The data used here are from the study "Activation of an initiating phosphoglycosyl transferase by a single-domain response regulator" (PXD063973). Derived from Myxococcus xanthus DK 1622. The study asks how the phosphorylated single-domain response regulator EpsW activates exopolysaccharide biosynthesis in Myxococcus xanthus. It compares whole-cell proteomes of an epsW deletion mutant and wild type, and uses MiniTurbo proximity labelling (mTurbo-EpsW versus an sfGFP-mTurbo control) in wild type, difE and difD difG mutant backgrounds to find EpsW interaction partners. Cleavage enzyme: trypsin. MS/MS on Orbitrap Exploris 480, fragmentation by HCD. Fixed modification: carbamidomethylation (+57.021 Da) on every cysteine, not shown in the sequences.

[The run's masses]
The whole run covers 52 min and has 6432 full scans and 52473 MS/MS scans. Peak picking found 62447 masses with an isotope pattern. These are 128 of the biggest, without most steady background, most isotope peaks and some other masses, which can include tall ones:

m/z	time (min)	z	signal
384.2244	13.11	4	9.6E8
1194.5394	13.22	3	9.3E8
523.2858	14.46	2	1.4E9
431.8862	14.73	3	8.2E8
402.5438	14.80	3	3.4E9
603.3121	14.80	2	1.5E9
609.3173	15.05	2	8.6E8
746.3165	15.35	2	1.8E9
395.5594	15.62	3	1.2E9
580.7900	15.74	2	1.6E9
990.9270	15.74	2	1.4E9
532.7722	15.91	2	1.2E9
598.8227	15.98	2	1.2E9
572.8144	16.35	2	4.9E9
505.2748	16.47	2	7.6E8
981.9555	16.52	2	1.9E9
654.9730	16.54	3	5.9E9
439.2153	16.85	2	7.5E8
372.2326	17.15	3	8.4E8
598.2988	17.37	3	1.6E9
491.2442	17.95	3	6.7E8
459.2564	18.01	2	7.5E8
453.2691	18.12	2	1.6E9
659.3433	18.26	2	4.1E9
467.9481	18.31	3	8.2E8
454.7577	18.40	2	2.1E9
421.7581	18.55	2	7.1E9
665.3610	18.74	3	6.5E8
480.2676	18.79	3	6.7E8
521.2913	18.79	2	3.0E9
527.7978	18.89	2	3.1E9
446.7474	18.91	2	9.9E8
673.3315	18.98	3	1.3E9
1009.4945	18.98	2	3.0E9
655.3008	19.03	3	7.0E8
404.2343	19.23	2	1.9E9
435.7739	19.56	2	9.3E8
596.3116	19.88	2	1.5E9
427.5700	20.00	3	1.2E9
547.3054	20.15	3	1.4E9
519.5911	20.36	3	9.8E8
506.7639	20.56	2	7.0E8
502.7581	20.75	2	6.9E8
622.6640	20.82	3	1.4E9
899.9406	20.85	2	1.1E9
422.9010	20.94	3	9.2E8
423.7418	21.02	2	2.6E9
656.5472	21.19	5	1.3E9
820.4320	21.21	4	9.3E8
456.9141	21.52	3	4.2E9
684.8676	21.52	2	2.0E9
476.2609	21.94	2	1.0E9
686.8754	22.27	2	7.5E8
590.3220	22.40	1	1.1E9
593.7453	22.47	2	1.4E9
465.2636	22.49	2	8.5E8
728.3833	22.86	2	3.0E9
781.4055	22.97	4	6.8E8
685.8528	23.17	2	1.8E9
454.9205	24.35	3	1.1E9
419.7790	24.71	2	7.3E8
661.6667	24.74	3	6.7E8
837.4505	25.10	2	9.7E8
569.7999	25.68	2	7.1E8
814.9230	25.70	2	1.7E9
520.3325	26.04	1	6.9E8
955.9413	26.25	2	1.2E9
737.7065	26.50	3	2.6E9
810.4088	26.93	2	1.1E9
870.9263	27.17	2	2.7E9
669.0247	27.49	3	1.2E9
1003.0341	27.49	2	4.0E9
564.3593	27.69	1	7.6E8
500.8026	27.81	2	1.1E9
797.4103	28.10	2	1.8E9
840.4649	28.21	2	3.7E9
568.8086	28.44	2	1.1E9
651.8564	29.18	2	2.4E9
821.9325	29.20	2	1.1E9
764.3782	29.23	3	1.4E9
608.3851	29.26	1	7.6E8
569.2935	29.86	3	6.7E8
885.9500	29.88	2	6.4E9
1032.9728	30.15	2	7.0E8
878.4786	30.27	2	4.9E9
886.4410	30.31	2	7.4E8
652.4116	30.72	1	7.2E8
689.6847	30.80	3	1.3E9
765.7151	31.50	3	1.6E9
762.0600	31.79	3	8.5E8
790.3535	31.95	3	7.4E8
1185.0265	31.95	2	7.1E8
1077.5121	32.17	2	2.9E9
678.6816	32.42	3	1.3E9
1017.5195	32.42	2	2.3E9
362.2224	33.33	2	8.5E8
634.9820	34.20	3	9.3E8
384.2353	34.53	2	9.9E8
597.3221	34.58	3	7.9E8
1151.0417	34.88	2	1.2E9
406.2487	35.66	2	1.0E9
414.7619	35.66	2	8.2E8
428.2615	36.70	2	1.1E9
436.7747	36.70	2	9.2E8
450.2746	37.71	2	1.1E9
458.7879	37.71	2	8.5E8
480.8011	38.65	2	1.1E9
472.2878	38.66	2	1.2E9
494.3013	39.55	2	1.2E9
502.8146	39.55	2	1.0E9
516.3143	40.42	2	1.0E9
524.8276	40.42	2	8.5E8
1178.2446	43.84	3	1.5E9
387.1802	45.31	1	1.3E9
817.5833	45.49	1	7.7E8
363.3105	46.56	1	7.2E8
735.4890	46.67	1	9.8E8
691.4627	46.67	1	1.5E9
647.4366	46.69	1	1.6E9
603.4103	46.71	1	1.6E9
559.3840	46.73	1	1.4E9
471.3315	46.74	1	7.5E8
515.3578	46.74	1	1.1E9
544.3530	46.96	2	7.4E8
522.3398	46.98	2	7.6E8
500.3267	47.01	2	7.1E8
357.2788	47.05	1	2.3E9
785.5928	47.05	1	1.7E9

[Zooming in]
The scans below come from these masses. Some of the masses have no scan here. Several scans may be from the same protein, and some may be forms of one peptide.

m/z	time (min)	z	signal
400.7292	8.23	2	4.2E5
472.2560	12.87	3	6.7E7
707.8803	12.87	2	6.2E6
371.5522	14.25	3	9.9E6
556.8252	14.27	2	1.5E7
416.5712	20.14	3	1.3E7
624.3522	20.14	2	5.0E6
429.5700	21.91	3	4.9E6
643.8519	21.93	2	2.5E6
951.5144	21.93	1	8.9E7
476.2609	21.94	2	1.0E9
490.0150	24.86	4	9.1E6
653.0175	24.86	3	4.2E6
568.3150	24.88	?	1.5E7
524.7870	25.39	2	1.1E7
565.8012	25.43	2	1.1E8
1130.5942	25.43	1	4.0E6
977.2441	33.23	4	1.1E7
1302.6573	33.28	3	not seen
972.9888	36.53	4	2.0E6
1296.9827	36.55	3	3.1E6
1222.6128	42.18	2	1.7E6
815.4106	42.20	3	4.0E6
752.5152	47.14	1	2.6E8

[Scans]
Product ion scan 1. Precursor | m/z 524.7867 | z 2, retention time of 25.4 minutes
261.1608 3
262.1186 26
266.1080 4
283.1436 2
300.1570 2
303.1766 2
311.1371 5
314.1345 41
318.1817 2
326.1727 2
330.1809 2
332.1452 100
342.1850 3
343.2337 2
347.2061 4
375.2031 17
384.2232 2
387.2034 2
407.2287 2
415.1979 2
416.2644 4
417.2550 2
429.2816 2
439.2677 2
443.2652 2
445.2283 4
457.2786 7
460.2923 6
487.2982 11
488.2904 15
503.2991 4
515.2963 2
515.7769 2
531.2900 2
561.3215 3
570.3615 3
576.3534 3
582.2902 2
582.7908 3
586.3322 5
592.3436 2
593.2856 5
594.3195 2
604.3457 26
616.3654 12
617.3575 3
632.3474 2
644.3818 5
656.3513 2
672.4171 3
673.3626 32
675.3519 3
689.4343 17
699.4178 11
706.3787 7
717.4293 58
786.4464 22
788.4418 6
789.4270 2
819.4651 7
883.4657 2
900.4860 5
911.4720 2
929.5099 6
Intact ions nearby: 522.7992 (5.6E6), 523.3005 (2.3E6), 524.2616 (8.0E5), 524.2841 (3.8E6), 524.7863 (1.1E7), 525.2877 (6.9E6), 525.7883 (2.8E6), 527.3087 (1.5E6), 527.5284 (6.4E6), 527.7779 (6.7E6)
Leading candidate: TKGGLFIPDT 80%
Interpreted peaks: y_3 332.1452; y_4 445.2283; b_5 457.2786; b_6 604.3457; b_7 717.4293; b_9 929.5099; y_3-H2O 314.1345; b_5-H2O 439.2677; b_6-H2O 586.3322; b_7-H2O 699.4178; a_5 429.2816; a_6 576.3534; a_7 689.4343; precursor-H2O^2 515.7769; internal LF 261.1608; internal GLF 318.1817; internal IPD 326.1727; internal GGLF 375.2031

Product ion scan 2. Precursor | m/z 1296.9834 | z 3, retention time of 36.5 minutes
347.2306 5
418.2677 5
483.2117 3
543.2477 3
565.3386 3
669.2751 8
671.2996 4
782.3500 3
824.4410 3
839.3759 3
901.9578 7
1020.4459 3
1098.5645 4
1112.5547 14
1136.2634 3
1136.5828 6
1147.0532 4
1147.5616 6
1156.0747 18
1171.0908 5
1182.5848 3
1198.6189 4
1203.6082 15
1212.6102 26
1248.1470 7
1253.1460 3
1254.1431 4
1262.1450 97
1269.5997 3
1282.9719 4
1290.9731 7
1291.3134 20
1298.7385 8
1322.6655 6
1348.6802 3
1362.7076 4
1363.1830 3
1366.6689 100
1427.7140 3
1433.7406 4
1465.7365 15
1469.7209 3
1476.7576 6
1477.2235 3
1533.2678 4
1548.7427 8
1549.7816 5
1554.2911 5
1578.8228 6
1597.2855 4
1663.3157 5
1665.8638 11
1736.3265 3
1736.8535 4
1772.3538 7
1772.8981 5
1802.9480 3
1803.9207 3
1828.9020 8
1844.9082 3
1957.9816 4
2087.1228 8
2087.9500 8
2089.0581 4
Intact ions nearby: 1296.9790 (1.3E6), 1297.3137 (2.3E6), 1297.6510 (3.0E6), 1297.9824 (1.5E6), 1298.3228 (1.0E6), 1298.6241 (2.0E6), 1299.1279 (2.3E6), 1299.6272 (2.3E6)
Leading candidate: (-17.03)-QLEEGELGVVERPEPAQIEHSLVPSSAAEQMFALSK 99%
Interpreted peaks: y_3 347.2306; y_4 418.2677; y_5 565.3386; y_7 824.4410; y_11 1182.5848; y_12 1269.5997; y_13 1366.6689; y_14 1465.7365; y_15 1578.8228; y_16 1665.8638; y_17^2 901.9578; y_22^2 1171.0908; y_29^2 1554.2911; b_4 483.2117; b_6 669.2751; b_7 782.3500; b_8 839.3759; b_12 1322.6655; b_14 1548.7427; b_17 1844.9082; b_18 1957.9816; b_20^2 1112.5547; b_21^2 1156.0747; b_22^2 1212.6102; b_23^2 1262.1450; b_29^2 1533.2678; b_30^2 1597.2855; b_32^2 1736.3265; y_13-H2O 1348.6802; b_21-H2O^2 1147.0532; b_21-NH3^2 1147.5616; b_22-H2O^2 1203.6082; b_23-H2O^2 1253.1460; precursor-H2O^3 1290.9731; precursor-NH3^3 1291.3134

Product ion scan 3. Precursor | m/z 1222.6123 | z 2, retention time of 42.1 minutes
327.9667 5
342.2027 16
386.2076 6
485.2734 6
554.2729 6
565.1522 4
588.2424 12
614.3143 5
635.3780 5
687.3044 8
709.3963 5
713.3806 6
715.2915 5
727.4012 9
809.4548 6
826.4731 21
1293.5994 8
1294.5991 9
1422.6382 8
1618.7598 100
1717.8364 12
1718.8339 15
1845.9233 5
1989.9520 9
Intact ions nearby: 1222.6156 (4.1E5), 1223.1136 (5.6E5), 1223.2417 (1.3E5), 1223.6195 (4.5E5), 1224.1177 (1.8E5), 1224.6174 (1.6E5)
Leading candidate: ELVLGSQVPVEAGETAFYFMTR 90%
Interpreted peaks: y_4 554.2729; y_11 1293.5994; y_12 1422.6382; y_14 1618.7598; y_15 1717.8364; y_18 1989.9520; b_3 342.2027; b_7 727.4012; b_8 826.4731; b_7-H2O 709.3963; b_8-NH3 809.4548; internal LGSQ 386.2076; y_11+i 1294.5991; y_15+i 1718.8339

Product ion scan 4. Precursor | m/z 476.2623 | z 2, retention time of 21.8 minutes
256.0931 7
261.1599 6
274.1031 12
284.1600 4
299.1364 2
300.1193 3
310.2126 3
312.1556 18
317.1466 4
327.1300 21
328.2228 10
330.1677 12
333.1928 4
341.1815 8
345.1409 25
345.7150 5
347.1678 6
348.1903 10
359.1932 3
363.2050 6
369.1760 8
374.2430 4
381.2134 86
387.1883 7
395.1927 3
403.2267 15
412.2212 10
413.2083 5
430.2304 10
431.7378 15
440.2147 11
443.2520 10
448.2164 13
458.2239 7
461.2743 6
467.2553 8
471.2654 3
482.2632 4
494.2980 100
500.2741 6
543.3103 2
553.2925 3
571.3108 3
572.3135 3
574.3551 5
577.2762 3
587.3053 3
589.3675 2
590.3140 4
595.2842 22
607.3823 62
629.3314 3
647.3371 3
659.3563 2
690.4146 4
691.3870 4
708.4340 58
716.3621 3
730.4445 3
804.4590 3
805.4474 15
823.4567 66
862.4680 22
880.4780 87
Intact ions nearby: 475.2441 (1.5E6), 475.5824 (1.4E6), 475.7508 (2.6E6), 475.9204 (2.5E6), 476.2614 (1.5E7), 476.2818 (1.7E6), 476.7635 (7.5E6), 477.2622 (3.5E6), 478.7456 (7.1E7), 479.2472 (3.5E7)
Leading candidate: AGDTILFSK 99%
Interpreted peaks: y_3 381.2134; y_4 494.2980; y_5 607.3823; y_6 708.4340; y_7 823.4567; y_8 880.4780; b_4 345.1409; b_5 458.2239; b_6 571.3108; y_3-H2O 363.2050; y_5-H2O 589.3675; y_6-H2O 690.4146; y_6-H2O^2 345.7150; y_7-H2O 805.4474; y_7-H2O^2 403.2267; y_8-H2O 862.4680; y_8-H2O^2 431.7378; b_4-H2O 327.1300; b_5-H2O 440.2147; a_4 317.1466; a_5 430.2304; a_6 543.3103; precursor-H2O^2 467.2553; internal GDT-H2O 256.0931; internal LF 261.1599; internal GDT 274.1031; internal TIL-H2O 310.2126; internal DTI-H2O 312.1556; internal TIL 328.2228; internal DTI 330.1677; internal LFS 348.1903; internal ILF 374.2430; internal GDTI 387.1883; internal DTIL 443.2520; internal ILFS 461.2743

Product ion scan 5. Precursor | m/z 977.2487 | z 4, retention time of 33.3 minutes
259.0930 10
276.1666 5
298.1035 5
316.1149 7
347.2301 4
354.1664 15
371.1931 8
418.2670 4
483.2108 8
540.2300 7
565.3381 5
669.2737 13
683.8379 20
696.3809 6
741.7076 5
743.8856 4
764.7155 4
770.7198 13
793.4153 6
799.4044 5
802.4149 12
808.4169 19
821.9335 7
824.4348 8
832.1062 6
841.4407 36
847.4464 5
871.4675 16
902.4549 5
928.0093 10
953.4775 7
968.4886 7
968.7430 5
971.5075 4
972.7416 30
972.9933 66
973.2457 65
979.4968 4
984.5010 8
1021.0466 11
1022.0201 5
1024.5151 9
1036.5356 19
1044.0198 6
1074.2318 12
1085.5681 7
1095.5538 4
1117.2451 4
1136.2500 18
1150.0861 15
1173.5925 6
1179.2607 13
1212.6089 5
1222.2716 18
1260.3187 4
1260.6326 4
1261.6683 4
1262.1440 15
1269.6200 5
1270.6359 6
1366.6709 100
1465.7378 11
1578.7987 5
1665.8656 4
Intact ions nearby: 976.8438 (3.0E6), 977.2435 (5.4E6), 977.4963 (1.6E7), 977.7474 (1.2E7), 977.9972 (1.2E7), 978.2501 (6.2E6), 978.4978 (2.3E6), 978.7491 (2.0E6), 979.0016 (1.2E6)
Relative to scan 2, this peptide measures about 17.04 Da heavier. Recurring here: scan 2's y_3, y_4, y_5, y_7, y_12, y_13, y_14 and y_16.
Leading candidate: QLEEGELGVVERPEPAQIEHSLVPSSAAEQMFALSK 99%
Interpreted peaks: y_3 347.2301; y_4 418.2670; y_5 565.3381; y_6 696.3809; y_7 824.4348; y_8 953.4775; y_9 1024.5151; y_10 1095.5538; y_12 1269.6200; y_13 1366.6709; y_13^2 683.8379; y_14 1465.7378; y_16 1665.8656; y_27^3 984.5010; y_29^3 1036.5356; y_30^3 1074.2318; y_31^3 1117.2451; y_32^3 1136.2500; y_33^3 1179.2607; y_34^3 1222.2716; b_3 371.1931; b_23^3 847.4464; b_3-NH3 354.1664; b_4-NH3 483.2108; b_5-NH3 540.2300; b_6-NH3 669.2737; b_18-NH3^2 979.4968; b_19-NH3^2 1044.0198; b_22-NH3^2 1212.6089; b_23-NH3^2 1262.1440; precursor-H2O^4 972.7416; precursor-NH3^4 972.9933; internal EE 259.0930; internal EEG-H2O 298.1035; internal EEG 316.1149; precursor-NH3^4+i 973.2457

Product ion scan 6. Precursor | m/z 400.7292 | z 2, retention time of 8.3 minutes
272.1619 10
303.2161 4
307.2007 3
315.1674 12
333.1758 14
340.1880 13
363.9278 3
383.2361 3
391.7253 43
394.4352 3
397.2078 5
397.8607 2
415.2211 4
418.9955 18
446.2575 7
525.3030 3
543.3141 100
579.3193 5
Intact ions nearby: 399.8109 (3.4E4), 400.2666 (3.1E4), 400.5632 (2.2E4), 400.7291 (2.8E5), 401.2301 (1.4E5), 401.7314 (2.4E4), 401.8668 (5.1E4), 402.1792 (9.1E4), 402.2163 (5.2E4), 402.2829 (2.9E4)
Leading candidate: EKPLEGK 95%
Interpreted peaks: y_3 333.1758; y_4 446.2575; y_5 543.3141; y_5^2 272.1619; y_3-H2O 315.1674; y_5-H2O 525.3030; b_5-H2O 579.3193; precursor-H2O^2 391.7253; internal PLE 340.1880; internal PLEG 397.2078

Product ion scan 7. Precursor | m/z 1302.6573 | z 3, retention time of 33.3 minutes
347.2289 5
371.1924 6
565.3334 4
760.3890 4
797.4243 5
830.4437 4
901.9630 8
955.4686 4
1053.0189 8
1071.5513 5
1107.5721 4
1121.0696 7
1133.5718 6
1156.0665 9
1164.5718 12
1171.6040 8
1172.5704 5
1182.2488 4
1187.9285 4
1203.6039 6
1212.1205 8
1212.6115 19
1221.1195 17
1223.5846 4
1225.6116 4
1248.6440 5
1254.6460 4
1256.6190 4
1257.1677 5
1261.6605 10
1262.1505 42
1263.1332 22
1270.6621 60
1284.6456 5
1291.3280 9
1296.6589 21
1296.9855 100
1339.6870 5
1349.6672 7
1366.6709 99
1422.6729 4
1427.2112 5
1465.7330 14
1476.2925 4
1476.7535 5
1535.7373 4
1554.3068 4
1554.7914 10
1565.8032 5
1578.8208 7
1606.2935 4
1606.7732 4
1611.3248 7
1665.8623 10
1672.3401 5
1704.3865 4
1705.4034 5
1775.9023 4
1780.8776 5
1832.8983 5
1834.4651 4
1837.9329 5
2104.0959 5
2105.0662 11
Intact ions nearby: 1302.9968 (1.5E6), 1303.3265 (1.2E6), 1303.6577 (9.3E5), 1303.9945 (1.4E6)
Leading candidate: QLEEGELGVVERPEPAQIEHSLVPSAAAEQM(+15.99)FALSK 85% / QLEEGELGVVERPEPAQIEHSLVPSSAAEQMFALSK 5%
Interpreted peaks (best match): y_3 347.2289; y_5 565.3334; y_13 1366.6709; y_14 1465.7330; y_15 1578.8208; y_16 1665.8623; y_17^2 901.9630; y_29^2 1554.3068; y_34^2 1832.8983; b_3 371.1924; b_9 955.4686; b_12 1339.6870; b_14 1565.8032; b_19 2104.0959; b_20^2 1121.0696; b_21^2 1164.5718; b_22^2 1221.1195; b_23^2 1270.6621; y_13-NH3 1349.6672; b_21-NH3^2 1156.0665; b_22-H2O^2 1212.1205; b_22-NH3^2 1212.6115; b_23-H2O^2 1261.6605; b_23-NH3^2 1262.1505; precursor-H2O^3 1296.6589; precursor-NH3^3 1296.9855

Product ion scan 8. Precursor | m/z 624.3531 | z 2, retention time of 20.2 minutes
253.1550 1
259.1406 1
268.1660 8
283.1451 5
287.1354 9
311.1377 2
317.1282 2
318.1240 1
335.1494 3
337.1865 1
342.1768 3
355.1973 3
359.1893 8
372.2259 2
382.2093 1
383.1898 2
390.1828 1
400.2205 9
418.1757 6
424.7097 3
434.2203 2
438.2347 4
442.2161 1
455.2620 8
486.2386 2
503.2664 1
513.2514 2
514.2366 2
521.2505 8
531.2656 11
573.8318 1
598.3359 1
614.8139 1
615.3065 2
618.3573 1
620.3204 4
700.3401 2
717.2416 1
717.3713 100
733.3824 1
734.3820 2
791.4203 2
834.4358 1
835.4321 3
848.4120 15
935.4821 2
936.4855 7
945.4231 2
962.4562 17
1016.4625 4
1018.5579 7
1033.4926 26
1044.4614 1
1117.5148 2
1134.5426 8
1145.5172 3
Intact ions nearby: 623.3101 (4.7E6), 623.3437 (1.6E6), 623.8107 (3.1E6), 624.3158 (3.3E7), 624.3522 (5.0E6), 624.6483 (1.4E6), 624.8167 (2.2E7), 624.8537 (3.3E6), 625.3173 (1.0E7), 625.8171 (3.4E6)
Leading candidate: TKGGLFIPDTAK 90%
Interpreted peaks: y_4 434.2203; y_7 791.4203; y_10 1018.5579; y_11^2 573.8318
Likely co-fragmented peptide: ITANMPVSVCR (2+), giving y_2 335.1494; b_4 400.2205; y_4 521.2505; y_5 620.3204; y_6 717.3713; y_7 848.4120; y_8 962.4562; y_9 1033.4926; y_10 1134.5426

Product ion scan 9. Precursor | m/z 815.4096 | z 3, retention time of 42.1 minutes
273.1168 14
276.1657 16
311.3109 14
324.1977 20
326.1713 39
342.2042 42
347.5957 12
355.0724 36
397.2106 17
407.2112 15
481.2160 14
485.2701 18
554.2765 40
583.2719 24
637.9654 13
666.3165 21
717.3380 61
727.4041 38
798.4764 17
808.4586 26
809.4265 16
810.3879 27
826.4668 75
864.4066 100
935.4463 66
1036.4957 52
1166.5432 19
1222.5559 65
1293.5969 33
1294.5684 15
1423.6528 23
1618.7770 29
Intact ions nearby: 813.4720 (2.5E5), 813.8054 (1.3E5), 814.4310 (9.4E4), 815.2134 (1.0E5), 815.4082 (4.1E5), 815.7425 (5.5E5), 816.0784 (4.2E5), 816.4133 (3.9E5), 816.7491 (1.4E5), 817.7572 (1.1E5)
Same neutral mass as scan 3, at another charge and at about the same time. Recurring here: scan 3's b_3, b_7, b_8, y_4, y_11 and y_14.
Leading candidate: ELVLGSQVPVEAGETAFYFMTR 99%
Interpreted peaks: y_2 276.1657; y_3 407.2112; y_4 554.2765; y_5 717.3380; y_6 864.4066; y_7 935.4463; y_8 1036.4957; y_9^2 583.2719; y_10 1222.5559; y_11 1293.5969; y_14 1618.7770; b_3 342.2042; b_7 727.4041; b_8 826.4668; b_3-H2O 324.1977; b_8-H2O 808.4586; a_8 798.4764; internal PVE 326.1713; internal PVEA 397.2106

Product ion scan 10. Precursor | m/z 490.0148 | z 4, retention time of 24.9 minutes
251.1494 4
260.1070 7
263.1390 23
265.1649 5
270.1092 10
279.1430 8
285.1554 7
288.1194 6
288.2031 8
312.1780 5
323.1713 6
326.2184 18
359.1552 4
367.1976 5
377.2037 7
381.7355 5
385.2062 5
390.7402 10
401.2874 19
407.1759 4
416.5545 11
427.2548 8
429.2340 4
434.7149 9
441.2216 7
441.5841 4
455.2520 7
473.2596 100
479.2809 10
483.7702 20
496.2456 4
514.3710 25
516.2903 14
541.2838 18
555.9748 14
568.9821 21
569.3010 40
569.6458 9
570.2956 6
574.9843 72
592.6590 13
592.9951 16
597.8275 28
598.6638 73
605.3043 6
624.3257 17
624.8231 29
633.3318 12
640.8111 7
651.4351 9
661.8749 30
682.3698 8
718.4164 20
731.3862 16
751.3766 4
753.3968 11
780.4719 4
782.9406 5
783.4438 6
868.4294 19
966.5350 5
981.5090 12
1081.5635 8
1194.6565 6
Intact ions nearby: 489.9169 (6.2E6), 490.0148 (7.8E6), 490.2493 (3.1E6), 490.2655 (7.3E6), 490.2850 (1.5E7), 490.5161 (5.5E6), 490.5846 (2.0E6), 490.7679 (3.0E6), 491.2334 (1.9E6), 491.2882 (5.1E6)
Leading candidate: YAGTEIKLDGEEHLILR 99%
Interpreted peaks: y_2 288.2031; y_3 401.2874; y_4 514.3710; y_5 651.4351; y_5^2 326.2184; y_6 780.4719; y_6^2 390.7402; y_8 966.5350; y_8^2 483.7702; y_9 1081.5635; y_9^2 541.2838; y_10 1194.6565; y_10^2 597.8275; y_11^2 661.8749; y_11^3 441.5841; y_12^2 718.4164; y_12^3 479.2809; y_13^2 782.9406; y_14^3 555.9748; y_15^3 574.9843; y_16^3 598.6638; y_6-H2O^2 381.7355; internal HL 251.1494; internal GTE-H2O 270.1092; internal GTE 288.1194; internal AGTE 359.1552; y_13^2+i 783.4438
Likely co-fragmented peptide: AMQGVLDALQEHR (3+), giving y_2 312.1780; y_3 441.2216; y_6 753.3968; y_7 868.4294; y_8 981.5090

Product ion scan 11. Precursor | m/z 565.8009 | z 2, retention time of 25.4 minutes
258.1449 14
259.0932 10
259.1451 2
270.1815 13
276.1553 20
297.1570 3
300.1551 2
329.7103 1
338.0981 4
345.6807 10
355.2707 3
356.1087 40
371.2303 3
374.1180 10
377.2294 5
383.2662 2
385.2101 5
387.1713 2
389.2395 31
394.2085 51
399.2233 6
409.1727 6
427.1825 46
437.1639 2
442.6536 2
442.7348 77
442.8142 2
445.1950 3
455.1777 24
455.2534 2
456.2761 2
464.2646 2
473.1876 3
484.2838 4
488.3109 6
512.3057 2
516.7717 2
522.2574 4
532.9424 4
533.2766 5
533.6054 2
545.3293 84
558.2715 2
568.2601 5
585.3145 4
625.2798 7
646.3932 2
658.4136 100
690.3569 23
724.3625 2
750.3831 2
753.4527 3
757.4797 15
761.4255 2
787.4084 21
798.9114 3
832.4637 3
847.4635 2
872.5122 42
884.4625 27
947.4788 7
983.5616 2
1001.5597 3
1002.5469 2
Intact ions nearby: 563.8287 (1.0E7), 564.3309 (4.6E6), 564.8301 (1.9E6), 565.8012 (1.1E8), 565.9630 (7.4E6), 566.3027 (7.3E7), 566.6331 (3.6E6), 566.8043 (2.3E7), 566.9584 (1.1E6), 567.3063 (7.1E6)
Leading candidate: EEDVLGVIEK 99%
Interpreted peaks: y_2 276.1553; y_3 389.2395; y_4 488.3109; y_5 545.3293; y_6 658.4136; y_6^2 329.7103; y_7 757.4797; y_8 872.5122; y_9 1001.5597; b_2 259.0932; b_3 374.1180; b_4 473.1876; y_2-H2O 258.1449; y_3-H2O 371.2303; b_3-H2O 356.1087; b_4-H2O 455.1777; b_5-H2O 568.2601; b_6-H2O 625.2798; a_4 445.1950; internal VLG 270.1815; internal LGVI 383.2662; internal DVLG 385.2101; internal GVIE 399.2233

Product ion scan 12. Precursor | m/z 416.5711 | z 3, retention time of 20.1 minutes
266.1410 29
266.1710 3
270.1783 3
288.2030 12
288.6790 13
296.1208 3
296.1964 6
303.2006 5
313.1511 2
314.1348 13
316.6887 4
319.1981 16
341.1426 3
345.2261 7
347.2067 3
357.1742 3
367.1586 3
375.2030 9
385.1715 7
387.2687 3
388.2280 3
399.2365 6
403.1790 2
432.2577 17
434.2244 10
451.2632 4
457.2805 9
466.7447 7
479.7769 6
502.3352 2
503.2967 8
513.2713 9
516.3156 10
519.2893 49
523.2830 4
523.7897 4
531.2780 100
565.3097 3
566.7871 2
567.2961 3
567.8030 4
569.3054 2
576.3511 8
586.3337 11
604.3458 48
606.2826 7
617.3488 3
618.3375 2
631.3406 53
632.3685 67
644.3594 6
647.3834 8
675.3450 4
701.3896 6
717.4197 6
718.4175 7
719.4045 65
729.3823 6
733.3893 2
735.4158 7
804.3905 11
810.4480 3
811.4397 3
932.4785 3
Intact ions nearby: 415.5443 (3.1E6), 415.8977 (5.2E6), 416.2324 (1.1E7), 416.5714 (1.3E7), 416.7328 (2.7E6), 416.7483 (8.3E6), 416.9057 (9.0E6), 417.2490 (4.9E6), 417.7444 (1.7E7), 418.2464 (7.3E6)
Leading candidate: TKGGLFIPDTAK 90%
Interpreted peaks: y_3 319.1981; y_4 434.2244; y_5 531.2780; y_5^2 266.1410; y_6 644.3594; b_5 457.2805; b_6 604.3458; b_7 717.4197; y_5-H2O 513.2713; y_11-NH3^2 565.3097; b_6-H2O 586.3337; b_8-NH3^2 399.2365; a_6 576.3511; internal PDT 314.1348; internal GGLF 375.2030; internal PDTA 385.1715
Likely co-fragmented peptide: LSLSSGLR (2+), giving y_2 288.2030; y_3 345.2261; y_4 432.2577; y_5 519.2893; y_6 632.3685; y_7 719.4045

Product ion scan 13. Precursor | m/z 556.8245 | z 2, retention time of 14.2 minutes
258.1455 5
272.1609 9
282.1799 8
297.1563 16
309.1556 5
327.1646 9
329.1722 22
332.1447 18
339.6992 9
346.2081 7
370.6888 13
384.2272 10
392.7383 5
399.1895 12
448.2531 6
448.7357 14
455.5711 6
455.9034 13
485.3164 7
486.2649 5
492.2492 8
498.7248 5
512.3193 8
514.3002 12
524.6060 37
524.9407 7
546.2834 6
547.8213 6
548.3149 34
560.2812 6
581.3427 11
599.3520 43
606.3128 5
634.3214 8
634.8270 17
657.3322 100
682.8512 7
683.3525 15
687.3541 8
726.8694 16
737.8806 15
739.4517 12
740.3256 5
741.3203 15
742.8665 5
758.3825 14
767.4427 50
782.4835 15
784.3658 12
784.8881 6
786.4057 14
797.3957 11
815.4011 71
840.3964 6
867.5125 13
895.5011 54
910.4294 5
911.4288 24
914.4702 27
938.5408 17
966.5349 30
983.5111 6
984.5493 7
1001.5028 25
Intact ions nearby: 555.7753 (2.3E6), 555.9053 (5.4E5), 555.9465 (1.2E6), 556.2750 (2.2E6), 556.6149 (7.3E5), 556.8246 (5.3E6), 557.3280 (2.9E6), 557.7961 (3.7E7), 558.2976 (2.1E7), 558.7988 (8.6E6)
Leading candidate: RLELSPAQAK 99%
Interpreted peaks: y_3 346.2081; y_5 514.3002; b_4 512.3193; b_5 599.3520; b_7 767.4427; b_7^2 384.2272; b_8 895.5011; b_8^2 448.2531; b_9 966.5349; y_9-H2O 938.5408; b_5-H2O 581.3427; b_6-H2O^2 339.6992; a_7 739.4517; precursor-H2O^2 547.8213; precursor-NH3^2 548.3149; internal PAQ 297.1563
Likely co-fragmented peptide: ISVGTPAENAR (2+), giving y_5 560.2812; y_6 657.3322; y_7 758.3825; y_8 815.4011; y_9 914.4702; y_10 1001.5028

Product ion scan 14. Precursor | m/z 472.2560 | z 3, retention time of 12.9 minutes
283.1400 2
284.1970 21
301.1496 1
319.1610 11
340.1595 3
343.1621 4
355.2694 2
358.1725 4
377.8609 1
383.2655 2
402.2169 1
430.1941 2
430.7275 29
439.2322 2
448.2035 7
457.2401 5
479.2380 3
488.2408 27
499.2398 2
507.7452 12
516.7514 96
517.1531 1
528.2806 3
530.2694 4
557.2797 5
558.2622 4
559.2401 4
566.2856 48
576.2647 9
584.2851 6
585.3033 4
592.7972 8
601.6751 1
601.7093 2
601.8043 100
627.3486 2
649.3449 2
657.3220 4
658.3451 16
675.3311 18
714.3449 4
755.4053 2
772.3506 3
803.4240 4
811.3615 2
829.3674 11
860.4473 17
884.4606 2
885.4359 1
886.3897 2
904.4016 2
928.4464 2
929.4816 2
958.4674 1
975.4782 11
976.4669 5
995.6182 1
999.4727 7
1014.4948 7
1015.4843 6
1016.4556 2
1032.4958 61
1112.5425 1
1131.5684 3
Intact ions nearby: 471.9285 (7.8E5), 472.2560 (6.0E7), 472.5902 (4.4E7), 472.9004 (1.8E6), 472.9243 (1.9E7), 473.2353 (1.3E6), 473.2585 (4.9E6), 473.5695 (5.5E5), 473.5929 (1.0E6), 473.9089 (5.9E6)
Leading candidate: VIAVGN(+0.98)GKVQEDGK 99%
Interpreted peaks: y_3 319.1610; y_4 448.2035; y_5 576.2647; y_6 675.3311; y_7 803.4240; y_7^2 402.2169; y_8 860.4473; y_8^2 430.7275; y_9 975.4782; y_9^2 488.2408; y_10 1032.4958; y_10^2 516.7514; y_11 1131.5684; y_11^2 566.2856; y_11^3 377.8609; y_12^2 601.8043; y_13^2 658.3451; y_13^3 439.2322; b_3 284.1970; b_4 383.2655; y_3-H2O 301.1496; y_4-H2O 430.1941; y_5-NH3 559.2401; y_6-H2O 657.3220; y_9-H2O^2 479.2380; y_10-H2O 1014.4948; y_10-H2O^2 507.7452; y_11-H2O^2 557.2797; y_12-H2O^2 592.7972; y_13-H2O^2 649.3449; a_4 355.2694; internal AVGN(+0.98) 343.1621; internal GN(+0.98)GK 358.1725

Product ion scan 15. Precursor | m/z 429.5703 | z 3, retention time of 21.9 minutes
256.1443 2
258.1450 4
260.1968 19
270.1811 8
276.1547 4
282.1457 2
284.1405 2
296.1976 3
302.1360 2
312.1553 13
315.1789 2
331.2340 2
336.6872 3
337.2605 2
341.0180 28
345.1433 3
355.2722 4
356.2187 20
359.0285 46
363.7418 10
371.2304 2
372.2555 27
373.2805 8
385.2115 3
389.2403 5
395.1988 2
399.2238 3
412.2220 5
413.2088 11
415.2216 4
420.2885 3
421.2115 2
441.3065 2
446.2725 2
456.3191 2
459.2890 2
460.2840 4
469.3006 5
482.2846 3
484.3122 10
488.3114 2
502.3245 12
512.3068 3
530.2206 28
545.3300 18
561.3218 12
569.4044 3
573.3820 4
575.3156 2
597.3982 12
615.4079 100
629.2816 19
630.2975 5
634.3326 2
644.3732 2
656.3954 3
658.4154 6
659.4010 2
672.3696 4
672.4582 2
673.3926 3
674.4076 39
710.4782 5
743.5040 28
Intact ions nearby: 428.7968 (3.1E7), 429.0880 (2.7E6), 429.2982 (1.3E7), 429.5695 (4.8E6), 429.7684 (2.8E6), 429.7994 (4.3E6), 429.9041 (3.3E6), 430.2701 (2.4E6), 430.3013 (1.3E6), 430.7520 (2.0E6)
Relative to scan 11, this peptide measures about 156.10 Da heavier. Recurring here: that scan's y_2, y_3, y_4, y_5 and y_6. Shifted by that mass: that scan's b_3 to 530.2206 (b_4 here), b_4 to 629.2816 (b_5 here).
Leading candidate: REEDVLGVIEK 90%
Interpreted peaks: y_2 276.1547; y_3 389.2403; y_4 488.3114; y_5 545.3300; y_6 658.4154; b_4 530.2206; b_5 629.2816; y_2-H2O 258.1450; y_3-H2O 371.2304

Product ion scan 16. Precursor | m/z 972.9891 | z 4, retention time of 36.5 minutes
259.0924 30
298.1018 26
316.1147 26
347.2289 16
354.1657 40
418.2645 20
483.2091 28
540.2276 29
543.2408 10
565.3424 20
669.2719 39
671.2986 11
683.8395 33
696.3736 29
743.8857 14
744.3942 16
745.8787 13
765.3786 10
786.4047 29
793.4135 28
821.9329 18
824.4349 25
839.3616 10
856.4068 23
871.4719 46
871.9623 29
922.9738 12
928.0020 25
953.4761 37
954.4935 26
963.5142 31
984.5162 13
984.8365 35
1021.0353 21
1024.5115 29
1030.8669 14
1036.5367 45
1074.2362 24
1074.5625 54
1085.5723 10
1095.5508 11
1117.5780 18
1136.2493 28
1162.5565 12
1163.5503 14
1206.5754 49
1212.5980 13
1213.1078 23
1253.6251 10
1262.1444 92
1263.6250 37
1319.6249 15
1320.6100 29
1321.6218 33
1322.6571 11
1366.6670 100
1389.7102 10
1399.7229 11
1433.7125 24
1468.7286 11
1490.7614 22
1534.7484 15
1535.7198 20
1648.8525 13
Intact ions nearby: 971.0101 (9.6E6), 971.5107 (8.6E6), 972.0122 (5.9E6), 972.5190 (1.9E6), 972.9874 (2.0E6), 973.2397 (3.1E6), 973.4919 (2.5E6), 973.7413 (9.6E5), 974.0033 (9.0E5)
The same neutral mass as scan 2, at another charge and at about the same time. Shared peaks include that scan's b_12, b_22^2, b_23^2, y_3, y_4, y_5, y_7 and y_13.
Leading candidate: (-17.03)-QLEEGELGVVERPEPAQIEHSLVPSSAAEQMFALSK 99%
Interpreted peaks: y_3 347.2289; y_4 418.2645; y_5 565.3424; y_6 696.3736; y_7 824.4349; y_8 953.4761; y_9 1024.5115; y_10 1095.5508; y_13 1366.6670; y_13^2 683.8395; y_29^3 1036.5367; y_30^3 1074.2362; y_32^3 1136.2493; b_3 354.1657; b_4 483.2091; b_5 540.2276; b_6 669.2719; b_12 1322.6571; b_22^2 1212.5980; b_23^2 1262.1444; b_28^2 1468.7286; b_23-NH3^2 1253.6251; internal EE 259.0924; internal EEG-H2O 298.1018; internal EEG 316.1147; internal PSSAAE 543.2408; y_30^3+i 1074.5625; b_22^2+i 1213.1078

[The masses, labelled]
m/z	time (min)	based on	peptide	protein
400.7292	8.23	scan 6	EKPLEGK	groES
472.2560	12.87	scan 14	VIAVGN(+0.98)GKVQEDGK	groES
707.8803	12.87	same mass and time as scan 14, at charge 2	VIAVGN(+0.98)GKVQEDGK	groES
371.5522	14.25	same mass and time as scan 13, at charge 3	RLELSPAQAK	DUF2058 family protein (Q1DCE9)
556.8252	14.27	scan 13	RLELSPAQAK	DUF2058 family protein (Q1DCE9)
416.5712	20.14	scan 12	TKGGLFIPDTAK	groES
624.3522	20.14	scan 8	TKGGLFIPDTAK	groES
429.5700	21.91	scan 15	REEDVLGVIEK	groES
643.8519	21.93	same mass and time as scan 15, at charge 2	REEDVLGVIEK	groES
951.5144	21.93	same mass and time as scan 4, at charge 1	AGDTILFSK	groES
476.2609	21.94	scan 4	AGDTILFSK	groES
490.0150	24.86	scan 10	YAGTEIKLDGEEHLILR	groES
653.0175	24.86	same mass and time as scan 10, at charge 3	YAGTEIKLDGEEHLILR	groES
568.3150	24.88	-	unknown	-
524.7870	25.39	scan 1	TKGGLFIPDT (uncertain)	groES, if the peptide is right
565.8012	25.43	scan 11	EEDVLGVIEK	groES
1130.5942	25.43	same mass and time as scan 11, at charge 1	EEDVLGVIEK	groES
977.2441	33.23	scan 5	QLEEGELGVVERPEPAQIEHSLVPSSAAEQMFALSK	DUF2058 family protein (Q1DCE9)
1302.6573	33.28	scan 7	QLEEGELGVVERPEPAQIEHSLVPSAAAEQM(+15.99)FALSK	-
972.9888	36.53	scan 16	(-17.03)-QLEEGELGVVERPEPAQIEHSLVPSSAAEQMFALSK	DUF2058 family protein (Q1DCE9)
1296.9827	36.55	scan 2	(-17.03)-QLEEGELGVVERPEPAQIEHSLVPSSAAEQMFALSK	DUF2058 family protein (Q1DCE9)
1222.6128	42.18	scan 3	ELVLGSQVPVEAGETAFYFMTR	DUF2058 family protein (Q1DCE9)
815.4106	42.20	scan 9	ELVLGSQVPVEAGETAFYFMTR	DUF2058 family protein (Q1DCE9)
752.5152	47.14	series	likely an ethoxylated polymer, one of a series 44.026 Da apart in neutral mass	-

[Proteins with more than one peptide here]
- Scans 2, 3, 5, 9, 13 and 16: 3 peptides of DUF2058 family protein (MXAN_1417, Q1DCE9). These scans cover residues 141-162 and 168-213 of its 292 residues.
- Scans 4, 6, 8, 10, 11, 12, 14 and 15: 7 peptides of Co-chaperonin GroES (groES, Q1D2S2). These scans cover residues 21-53 and 61-96 of its 96 residues. Scan 1 may belong here too.